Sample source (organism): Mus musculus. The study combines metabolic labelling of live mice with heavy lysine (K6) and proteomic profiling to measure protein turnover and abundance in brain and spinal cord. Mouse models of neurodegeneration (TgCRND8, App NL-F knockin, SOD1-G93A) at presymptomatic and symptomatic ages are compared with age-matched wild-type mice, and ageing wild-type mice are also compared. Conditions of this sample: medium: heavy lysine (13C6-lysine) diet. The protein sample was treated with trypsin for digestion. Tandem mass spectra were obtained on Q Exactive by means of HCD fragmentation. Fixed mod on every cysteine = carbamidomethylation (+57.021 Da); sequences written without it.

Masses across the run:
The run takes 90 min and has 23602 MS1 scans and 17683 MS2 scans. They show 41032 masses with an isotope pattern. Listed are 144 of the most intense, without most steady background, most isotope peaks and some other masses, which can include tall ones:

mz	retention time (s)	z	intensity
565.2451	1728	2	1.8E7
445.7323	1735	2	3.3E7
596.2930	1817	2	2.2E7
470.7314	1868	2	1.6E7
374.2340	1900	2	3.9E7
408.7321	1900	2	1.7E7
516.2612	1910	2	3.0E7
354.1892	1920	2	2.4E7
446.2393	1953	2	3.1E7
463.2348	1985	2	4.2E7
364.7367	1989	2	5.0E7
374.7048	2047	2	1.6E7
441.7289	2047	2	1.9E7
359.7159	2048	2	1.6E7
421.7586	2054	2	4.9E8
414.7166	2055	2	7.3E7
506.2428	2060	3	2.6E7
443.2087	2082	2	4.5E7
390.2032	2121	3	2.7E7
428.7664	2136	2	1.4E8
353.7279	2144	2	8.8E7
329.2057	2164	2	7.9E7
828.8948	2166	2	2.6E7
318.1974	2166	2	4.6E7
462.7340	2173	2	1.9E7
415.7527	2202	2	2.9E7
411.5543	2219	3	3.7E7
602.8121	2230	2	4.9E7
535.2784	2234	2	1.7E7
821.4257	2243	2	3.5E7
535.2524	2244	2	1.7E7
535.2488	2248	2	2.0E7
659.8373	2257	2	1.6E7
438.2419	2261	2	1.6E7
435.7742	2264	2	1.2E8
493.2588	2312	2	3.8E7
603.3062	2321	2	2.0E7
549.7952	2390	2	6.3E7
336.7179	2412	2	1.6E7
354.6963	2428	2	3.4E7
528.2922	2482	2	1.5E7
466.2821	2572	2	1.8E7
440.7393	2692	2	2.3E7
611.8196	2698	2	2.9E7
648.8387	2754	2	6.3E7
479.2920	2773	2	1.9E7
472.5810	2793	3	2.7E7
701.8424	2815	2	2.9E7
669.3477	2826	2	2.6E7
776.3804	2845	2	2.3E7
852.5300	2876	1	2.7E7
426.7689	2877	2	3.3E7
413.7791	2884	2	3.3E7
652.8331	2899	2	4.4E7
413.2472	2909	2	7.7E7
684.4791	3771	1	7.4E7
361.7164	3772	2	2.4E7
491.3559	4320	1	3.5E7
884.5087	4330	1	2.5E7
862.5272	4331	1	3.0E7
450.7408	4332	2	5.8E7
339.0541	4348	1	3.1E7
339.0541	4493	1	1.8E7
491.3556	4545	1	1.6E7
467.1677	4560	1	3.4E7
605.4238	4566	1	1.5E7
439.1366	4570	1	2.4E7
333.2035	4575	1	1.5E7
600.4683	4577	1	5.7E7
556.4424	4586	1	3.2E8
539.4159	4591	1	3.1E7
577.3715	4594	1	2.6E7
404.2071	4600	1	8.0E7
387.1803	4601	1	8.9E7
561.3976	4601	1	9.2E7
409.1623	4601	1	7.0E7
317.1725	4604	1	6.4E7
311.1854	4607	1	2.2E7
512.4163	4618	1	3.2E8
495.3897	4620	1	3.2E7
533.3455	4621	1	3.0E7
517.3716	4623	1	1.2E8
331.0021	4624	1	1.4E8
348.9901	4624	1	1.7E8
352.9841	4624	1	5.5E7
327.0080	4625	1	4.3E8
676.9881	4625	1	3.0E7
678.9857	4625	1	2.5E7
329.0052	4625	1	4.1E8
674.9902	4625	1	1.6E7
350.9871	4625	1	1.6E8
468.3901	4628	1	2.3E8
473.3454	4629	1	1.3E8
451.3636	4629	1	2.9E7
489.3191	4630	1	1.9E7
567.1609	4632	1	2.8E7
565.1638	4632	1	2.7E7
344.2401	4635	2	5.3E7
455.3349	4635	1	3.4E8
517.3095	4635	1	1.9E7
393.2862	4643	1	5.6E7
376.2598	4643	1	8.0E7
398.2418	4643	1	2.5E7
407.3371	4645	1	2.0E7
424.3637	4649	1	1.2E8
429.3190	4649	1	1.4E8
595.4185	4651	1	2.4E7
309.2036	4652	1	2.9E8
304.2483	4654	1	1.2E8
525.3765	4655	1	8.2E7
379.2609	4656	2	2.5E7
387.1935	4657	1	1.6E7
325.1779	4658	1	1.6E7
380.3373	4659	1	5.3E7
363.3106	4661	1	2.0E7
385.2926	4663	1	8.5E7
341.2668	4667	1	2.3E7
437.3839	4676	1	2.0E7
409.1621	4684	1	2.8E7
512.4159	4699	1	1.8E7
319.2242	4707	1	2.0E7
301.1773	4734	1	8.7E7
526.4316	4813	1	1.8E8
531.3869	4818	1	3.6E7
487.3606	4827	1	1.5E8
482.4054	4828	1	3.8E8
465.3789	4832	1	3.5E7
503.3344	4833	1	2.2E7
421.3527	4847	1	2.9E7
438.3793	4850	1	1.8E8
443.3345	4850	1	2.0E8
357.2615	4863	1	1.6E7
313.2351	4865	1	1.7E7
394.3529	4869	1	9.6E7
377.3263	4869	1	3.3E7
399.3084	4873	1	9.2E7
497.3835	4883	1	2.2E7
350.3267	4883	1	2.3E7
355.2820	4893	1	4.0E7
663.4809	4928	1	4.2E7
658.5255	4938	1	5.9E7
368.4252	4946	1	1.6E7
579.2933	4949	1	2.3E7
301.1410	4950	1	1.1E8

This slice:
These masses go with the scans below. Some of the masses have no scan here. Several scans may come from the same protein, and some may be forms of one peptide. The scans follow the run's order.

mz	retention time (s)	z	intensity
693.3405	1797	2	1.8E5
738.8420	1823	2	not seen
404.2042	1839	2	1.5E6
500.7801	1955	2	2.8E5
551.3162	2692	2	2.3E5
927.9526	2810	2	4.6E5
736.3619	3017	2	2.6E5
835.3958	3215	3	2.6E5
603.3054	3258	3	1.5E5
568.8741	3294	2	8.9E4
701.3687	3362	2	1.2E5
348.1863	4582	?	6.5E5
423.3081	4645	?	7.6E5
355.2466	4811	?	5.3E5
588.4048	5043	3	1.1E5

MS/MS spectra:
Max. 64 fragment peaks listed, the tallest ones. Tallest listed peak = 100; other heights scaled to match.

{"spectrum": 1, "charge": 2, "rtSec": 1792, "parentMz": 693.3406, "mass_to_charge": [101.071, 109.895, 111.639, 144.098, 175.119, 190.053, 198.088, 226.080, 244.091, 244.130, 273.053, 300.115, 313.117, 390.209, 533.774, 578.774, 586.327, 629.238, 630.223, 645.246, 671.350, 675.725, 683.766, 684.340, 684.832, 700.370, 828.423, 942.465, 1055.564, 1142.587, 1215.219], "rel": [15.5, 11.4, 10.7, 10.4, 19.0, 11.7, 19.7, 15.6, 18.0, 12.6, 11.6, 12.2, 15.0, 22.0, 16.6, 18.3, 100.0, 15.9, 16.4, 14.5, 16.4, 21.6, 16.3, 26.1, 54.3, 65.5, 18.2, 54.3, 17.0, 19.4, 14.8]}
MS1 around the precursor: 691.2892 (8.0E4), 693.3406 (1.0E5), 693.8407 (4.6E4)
Match: QDSLNQNPVSQR
Assignment confidence: confident
From: Glutamate receptor ionotropic, NMDA 2A (Grin2a, P35436)
Fragment ions: y(1) 175.119, y(3) 390.209, y(5) 586.327, y(6) 700.370, y(7) 828.423, y(8) 942.465, y(9) 1055.564, y(10) 1142.587, b(2) 244.091, b(2)-H2O 226.080, b(3)-H2O 313.117, a(1) 101.071, prec-H2O²⁺ 684.340, prec-NH3²⁺ 684.832

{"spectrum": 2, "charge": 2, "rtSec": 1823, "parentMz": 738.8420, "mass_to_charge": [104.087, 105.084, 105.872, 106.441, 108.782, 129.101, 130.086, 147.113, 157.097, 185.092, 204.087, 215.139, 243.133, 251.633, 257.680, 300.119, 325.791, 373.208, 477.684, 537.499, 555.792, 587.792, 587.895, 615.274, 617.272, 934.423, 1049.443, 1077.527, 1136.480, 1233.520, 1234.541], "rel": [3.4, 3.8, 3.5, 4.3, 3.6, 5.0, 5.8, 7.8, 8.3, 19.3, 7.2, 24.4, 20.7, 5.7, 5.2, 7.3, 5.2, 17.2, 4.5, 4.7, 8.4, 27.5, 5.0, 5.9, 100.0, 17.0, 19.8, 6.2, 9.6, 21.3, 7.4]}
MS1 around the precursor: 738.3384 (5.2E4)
Match: LEPSDGGSCISPEK with an M+1 precursor
Assignment confidence: fairly confident
From: MKIAA0297 protein (Tecpr2, Q6ZQE1)
Fragment ions: y(1) 147.113, y(3) 373.208, y(9) 934.423, y(10) 1049.443, y(11) 1136.480, y(12) 1233.520, y(12)²⁺ 617.272, b(2) 243.133, y(1)-H2O 129.101, y(1)-NH3 130.086, a(2) 215.139, internal PS-CO 157.097, internal PS 185.092, internal PSD 300.119

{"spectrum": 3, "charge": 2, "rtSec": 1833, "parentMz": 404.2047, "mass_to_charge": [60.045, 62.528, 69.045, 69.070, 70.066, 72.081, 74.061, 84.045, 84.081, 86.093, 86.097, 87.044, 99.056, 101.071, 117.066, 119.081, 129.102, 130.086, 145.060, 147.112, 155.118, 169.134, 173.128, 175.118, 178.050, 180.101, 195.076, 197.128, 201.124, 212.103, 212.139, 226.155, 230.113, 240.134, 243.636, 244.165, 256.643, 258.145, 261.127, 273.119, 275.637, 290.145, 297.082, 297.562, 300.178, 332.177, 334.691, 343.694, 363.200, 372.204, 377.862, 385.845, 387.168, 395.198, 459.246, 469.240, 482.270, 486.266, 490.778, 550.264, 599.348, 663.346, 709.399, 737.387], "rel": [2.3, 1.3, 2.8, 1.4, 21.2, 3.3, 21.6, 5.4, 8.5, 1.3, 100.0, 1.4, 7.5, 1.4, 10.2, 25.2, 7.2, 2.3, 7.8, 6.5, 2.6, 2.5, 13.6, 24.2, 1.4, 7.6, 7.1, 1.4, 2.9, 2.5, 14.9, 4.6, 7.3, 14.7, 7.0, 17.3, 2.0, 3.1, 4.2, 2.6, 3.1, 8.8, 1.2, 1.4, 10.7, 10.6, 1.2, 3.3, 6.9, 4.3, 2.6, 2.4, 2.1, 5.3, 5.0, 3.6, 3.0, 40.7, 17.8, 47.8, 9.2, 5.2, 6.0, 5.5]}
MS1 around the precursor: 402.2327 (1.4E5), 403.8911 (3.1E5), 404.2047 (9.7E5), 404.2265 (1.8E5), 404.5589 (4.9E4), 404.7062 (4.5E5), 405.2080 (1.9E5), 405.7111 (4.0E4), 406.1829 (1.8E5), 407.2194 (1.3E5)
Match: GSIM(+15.99)LDR
Assignment confidence: leaning
From: Electrogenic sodium bicarbonate cotransporter 1 (Slc4a4, O88343), if the peptide is right
Fragment ions: y(1) 175.118, y(2) 290.145, y(4) 550.264, y(4)²⁺ 275.637, y(5) 663.346, y(5)²⁺ 332.177, b(2) 145.060, b(3) 258.145, y(2)-NH3 273.119, y(4)-CH4SO 486.266, y(4)-CH4SO²⁺ 243.636, y(5)-CH4SO 599.348, y(5)-CH4SO²⁺ 300.178, b(3)-H2O 240.134, b(4)-H2O 387.168, a(2) 117.066, prec-CH4SO²⁺ 372.204, prec-H2O²⁺ 395.198, internal SI-CO 173.128, internal SI 201.124, internal IM(+15.99) 261.127, imm S 60.045, imm L/I 86.097

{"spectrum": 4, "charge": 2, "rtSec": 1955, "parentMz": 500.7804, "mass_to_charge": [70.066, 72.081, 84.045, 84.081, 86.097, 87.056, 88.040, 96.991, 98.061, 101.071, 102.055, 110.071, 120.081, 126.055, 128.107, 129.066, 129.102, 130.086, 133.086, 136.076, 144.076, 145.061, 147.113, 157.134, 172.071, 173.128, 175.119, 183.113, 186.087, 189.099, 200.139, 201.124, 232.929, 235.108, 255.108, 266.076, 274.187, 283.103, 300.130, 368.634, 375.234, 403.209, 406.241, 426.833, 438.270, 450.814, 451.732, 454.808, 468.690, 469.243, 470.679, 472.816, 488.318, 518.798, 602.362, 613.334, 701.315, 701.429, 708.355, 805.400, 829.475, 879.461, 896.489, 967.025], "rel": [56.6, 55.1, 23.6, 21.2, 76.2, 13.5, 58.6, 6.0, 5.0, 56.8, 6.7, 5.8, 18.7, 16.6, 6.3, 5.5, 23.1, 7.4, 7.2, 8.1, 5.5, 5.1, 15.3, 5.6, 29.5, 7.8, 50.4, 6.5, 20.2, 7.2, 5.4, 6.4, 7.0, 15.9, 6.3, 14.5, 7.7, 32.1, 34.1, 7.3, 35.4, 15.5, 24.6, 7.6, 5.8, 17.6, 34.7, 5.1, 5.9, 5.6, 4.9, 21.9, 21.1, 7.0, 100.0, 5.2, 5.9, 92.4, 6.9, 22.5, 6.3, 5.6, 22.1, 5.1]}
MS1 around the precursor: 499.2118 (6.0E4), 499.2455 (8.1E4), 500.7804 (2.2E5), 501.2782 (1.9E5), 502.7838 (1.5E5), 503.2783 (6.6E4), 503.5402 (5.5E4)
Match: NGQVNLTVR
Assignment confidence: confident
From: Membrane-associated guanylate kinase, WW and PDZ domain-containing protein 2 (Magi2, Q9WVQ1)
Fragment ions: y(1) 175.119, y(2) 274.187, y(3) 375.234, y(4) 488.318, y(5) 602.362, y(6) 701.429, b(2) 172.071, b(3) 300.130, y(7)-H2O²⁺ 406.241, b(3)-NH3 283.103, a(1) 87.056, a(2) 144.076, internal TV-CO 173.128, internal TV-H2O 183.113, internal GQ 186.087, internal TV 201.124, imm V 72.081, imm Q-NH3 84.045, imm L/I 86.097, imm Q 101.071

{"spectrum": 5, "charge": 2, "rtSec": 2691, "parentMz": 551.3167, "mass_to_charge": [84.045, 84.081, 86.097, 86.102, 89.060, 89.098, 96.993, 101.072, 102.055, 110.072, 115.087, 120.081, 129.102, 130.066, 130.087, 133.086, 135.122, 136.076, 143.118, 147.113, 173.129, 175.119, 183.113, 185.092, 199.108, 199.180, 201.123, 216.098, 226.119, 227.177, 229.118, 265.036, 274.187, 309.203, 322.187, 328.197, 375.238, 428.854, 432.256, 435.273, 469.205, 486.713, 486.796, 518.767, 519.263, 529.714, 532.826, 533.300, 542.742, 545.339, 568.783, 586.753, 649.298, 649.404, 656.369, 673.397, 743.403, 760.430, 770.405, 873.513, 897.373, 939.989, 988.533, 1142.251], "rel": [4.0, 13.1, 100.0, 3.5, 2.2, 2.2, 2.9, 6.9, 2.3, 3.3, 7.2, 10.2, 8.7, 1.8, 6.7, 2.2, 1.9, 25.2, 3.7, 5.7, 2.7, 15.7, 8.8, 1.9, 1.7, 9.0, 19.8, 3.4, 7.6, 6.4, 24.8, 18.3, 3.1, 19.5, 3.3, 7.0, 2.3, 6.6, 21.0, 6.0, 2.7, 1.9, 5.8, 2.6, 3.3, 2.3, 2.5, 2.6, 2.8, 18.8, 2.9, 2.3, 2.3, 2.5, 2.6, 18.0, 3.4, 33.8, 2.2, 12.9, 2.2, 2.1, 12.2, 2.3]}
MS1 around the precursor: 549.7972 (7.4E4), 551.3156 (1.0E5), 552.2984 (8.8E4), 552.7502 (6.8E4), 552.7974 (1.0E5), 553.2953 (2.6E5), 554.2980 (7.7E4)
Match: LDLSQLGTVR
Assignment confidence: confident
From: MKIAA0297 protein (Tecpr2, Q6ZQE1)
Fragment ions: y(1) 175.119, y(2) 274.187, y(3) 375.238, y(4) 432.256, y(5) 545.339, y(6) 673.397, y(7) 760.430, y(8) 873.513, y(9) 988.533, b(2) 229.118, y(6)-NH3 656.369, y(6)-H2O²⁺ 328.197, y(7)-NH3 743.403, a(2) 201.123, internal SQ 216.098, imm Q-NH3 84.045, imm L/I 86.097, imm Q 101.072

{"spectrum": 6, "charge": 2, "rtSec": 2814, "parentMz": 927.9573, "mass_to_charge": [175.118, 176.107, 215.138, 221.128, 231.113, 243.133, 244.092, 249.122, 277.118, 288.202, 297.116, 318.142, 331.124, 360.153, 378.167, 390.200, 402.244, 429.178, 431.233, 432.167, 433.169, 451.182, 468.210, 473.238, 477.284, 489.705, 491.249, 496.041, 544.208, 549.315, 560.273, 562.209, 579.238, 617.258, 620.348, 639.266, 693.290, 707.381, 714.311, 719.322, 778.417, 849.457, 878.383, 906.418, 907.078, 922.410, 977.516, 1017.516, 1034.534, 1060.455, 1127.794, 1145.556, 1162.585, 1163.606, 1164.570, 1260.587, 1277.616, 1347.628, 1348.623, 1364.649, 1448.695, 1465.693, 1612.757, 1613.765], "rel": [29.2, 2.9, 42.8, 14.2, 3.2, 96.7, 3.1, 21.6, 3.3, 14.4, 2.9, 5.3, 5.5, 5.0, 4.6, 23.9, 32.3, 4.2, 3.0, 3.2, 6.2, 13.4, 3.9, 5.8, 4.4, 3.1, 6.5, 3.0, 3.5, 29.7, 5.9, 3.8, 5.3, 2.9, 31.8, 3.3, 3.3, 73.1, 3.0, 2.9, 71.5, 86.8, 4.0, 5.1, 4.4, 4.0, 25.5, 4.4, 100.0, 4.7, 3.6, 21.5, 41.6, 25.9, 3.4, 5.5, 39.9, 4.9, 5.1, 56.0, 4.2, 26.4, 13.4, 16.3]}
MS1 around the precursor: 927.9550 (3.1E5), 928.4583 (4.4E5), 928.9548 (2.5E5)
Match: IEFTSDQGQAASAFNIR
Assignment confidence: confident
From: Seizure 6-like protein (Sez6l, Q6P1D5)
Fragment ions: y(1) 175.118, y(2) 288.202, y(3) 402.244, y(4) 549.315, y(5) 620.348, y(6) 707.381, y(7) 778.417, y(8) 849.457, y(9) 977.516, y(10) 1034.534, y(11) 1162.585, y(12) 1277.616, y(13) 1364.649, y(14) 1465.693, y(15) 1612.757, b(2) 243.133, b(3) 390.200, b(4) 491.249, b(8) 878.383, y(10)-NH3 1017.516, y(11)-NH3 1145.556, y(12)-NH3 1260.587, y(13)-NH3 1347.628, b(4)-H2O 473.238, b(5)-H2O 560.273, b(10)-NH3 1060.455, a(2) 215.138, internal FT-CO 221.128, internal FT-H2O 231.113, internal DQ 244.092, internal FT 249.122, internal EF 277.118, internal SDQ 331.124, internal TSDQ 432.167, internal FTSD 451.182, y(13)-NH3 iso1 1348.623, y(15) iso1 1613.765

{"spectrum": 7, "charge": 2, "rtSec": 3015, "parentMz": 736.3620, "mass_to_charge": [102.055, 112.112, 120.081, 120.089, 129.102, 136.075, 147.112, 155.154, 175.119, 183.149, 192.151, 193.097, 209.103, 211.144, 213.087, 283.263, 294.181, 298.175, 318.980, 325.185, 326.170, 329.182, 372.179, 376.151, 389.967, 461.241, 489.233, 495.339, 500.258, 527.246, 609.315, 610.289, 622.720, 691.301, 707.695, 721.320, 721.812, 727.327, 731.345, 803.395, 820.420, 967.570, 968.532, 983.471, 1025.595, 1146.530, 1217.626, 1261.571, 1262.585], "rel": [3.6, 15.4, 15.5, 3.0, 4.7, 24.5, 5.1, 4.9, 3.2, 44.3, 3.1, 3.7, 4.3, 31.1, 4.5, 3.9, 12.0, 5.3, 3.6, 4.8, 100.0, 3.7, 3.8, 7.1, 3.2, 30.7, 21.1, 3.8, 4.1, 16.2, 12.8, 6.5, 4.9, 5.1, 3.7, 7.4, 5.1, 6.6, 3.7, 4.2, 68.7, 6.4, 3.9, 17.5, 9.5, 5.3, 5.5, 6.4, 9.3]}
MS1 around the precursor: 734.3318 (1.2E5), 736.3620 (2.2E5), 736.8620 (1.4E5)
Match: (+26.02)-LADYYPINSDFK
Assignment confidence: fairly confident
From: Electrogenic sodium bicarbonate cotransporter 1 (Slc4a4, O88343)
Fragment ions: y(1) 147.112, y(2) 294.181, y(5) 610.289, y(7) 820.420, y(8) 983.471, y(9) 1146.530, y(10) 1261.571, b(2) 211.144, b(3) 326.170, b(4) 489.233, y(1)-H2O 129.102, y(7)-NH3 803.395, b(6)-H2O 731.345, a(1) 112.112, a(2) 183.149, a(3) 298.175, a(4) 461.241, internal PIN 325.185, internal PINSD 527.246, imm F 120.081, imm Y 136.075, y(10) iso1 1262.585

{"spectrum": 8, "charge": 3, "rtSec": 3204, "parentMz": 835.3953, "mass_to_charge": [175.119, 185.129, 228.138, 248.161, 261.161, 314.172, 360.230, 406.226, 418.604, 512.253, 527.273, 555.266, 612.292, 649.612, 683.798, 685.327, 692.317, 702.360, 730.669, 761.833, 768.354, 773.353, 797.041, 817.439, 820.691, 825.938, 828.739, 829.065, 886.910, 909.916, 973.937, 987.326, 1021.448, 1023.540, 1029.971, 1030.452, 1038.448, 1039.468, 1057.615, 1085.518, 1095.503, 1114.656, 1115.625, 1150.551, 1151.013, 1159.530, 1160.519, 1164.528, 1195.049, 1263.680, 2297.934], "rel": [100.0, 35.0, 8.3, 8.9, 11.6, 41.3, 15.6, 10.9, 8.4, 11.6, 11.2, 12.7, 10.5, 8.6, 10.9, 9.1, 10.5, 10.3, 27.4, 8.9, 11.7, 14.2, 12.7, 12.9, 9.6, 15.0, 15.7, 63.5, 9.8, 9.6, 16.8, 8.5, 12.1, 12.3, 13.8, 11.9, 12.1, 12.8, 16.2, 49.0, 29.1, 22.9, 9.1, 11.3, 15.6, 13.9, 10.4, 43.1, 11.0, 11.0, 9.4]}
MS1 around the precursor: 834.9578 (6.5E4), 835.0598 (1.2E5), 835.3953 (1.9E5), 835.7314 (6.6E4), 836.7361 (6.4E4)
Match: no confident match

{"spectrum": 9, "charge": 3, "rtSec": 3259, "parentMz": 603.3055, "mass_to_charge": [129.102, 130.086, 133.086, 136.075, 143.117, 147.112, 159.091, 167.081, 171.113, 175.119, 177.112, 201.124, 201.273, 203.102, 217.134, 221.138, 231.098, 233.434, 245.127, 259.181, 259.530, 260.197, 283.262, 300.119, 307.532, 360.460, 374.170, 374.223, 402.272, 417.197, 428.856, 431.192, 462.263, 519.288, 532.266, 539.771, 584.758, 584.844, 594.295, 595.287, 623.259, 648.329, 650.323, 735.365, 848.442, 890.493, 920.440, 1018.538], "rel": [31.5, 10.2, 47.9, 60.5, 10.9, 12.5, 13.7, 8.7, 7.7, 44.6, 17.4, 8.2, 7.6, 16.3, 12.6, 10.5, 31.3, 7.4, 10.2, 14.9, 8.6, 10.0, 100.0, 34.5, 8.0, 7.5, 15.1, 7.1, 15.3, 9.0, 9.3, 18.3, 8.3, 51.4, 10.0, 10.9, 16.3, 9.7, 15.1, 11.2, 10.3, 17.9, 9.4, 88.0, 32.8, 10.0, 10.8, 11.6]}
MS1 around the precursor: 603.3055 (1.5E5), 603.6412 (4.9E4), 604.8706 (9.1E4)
Match: TESVPFEGLLSEGSSIR
Assignment confidence: confident
From: Seizure 6-like protein (Sez6l, Q6P1D5)
Fragment ions: y(1) 175.119, y(4) 462.263, y(5) 519.288, y(6) 648.329, y(7) 735.365, y(8) 848.442, y(10) 1018.538, b(2) 231.098, b(4) 417.197, b(3)-H2O 300.119, a(2) 203.102, internal PFE 374.170, internal PFEG 431.192

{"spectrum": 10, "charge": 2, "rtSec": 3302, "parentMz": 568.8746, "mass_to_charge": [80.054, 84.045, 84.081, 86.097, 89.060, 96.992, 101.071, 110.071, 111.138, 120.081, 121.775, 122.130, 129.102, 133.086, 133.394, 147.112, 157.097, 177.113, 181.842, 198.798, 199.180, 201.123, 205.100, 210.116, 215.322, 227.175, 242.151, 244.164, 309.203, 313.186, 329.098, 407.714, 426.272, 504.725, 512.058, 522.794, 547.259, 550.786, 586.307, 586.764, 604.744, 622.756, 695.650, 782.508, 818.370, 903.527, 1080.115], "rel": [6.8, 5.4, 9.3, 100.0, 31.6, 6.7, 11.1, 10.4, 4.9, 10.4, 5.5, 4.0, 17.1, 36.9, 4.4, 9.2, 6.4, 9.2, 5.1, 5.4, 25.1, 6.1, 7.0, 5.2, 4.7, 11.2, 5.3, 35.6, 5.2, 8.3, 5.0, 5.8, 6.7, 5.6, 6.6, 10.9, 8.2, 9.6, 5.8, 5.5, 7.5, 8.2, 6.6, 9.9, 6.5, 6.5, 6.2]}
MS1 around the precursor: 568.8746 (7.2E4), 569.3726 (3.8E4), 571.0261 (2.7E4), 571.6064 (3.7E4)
Match: ILQAIQLLPK
Assignment confidence: leaning
From: Ankyrin repeat and sterile alpha motif domain-containing protein 1B (Anks1b, Q8BIZ1), if the peptide is right
Fragment ions: y(1) 147.112, y(2) 244.164, y(7) 782.508, b(2) 227.175, b(4) 426.272, y(1)-H2O 129.102, a(2) 199.180, internal LQA 313.186, imm Q-NH3 84.045, imm K-NH3 84.081, imm L/I 86.097, imm Q 101.071

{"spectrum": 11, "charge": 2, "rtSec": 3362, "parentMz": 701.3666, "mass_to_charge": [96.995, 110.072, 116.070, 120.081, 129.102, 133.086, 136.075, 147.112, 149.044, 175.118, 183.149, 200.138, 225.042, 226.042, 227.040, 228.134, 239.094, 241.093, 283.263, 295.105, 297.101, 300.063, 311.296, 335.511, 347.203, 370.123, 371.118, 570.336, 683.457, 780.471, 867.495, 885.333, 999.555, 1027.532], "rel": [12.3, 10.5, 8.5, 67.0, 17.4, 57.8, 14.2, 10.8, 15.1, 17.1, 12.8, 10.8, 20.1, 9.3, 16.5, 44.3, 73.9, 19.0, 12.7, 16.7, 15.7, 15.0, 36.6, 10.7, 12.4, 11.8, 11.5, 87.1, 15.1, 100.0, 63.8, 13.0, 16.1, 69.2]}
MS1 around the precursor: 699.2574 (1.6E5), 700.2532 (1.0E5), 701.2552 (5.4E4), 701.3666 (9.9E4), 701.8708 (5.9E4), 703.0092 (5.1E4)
Match: GGLFCSPLPGAGLR
Assignment confidence: fairly confident
From: MKIAA0297 protein (Tecpr2, Q6ZQE1)
Fragment ions: y(1) 175.118, y(6) 570.336, y(8) 780.471, y(9) 867.495, y(10) 1027.532, b(3) 228.134, a(3) 200.138, imm F 120.081

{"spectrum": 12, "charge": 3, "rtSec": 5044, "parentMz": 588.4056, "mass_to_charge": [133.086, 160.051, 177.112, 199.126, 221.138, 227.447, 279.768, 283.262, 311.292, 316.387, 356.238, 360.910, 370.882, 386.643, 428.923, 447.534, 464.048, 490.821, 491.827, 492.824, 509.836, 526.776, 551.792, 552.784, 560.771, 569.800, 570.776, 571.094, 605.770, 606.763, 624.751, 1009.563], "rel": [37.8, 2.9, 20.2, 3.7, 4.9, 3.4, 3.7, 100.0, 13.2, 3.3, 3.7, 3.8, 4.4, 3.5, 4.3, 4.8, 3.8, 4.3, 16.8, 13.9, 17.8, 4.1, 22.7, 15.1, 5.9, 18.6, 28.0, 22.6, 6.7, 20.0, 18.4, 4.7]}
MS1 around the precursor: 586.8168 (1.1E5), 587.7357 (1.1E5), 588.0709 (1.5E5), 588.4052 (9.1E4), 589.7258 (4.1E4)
Match: no reliable match

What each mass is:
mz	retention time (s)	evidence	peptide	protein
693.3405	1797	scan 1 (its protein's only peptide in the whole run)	QDSLNQNPVSQR	Grin2a (rests on one peptide)
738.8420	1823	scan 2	LEPSDGGSCISPEK with an M+1 precursor	Tecpr2
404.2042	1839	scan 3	GSIM(+15.99)LDR (uncertain)	Slc4a4, if the peptide is right
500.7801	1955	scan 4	NGQVNLTVR	Magi2
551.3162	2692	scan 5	LDLSQLGTVR	Tecpr2
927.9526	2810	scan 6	IEFTSDQGQAASAFNIR	Sez6l
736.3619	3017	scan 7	(+26.02)-LADYYPINSDFK	Slc4a4
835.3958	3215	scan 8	unknown	-
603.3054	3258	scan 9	TESVPFEGLLSEGSSIR	Sez6l
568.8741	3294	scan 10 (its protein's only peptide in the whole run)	ILQAIQLLPK (uncertain)	Anks1b, if the peptide is right (rests on one peptide)
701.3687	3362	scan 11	GGLFCSPLPGAGLR	Tecpr2
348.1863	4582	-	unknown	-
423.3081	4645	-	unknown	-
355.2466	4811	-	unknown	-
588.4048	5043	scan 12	unknown	-

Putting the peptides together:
- Scans 2, 5 and 11: 3 peptides of MKIAA0297 protein (Tecpr2, Q6ZQE1). These scans cover residues 282-295, 851-864 and 1229-1238 of its 1431 residues.
- Scans 6 and 9: 2 peptides of Seizure 6-like protein (Sez6l, Q6P1D5). These scans cover residues 465-498 of its 963 residues.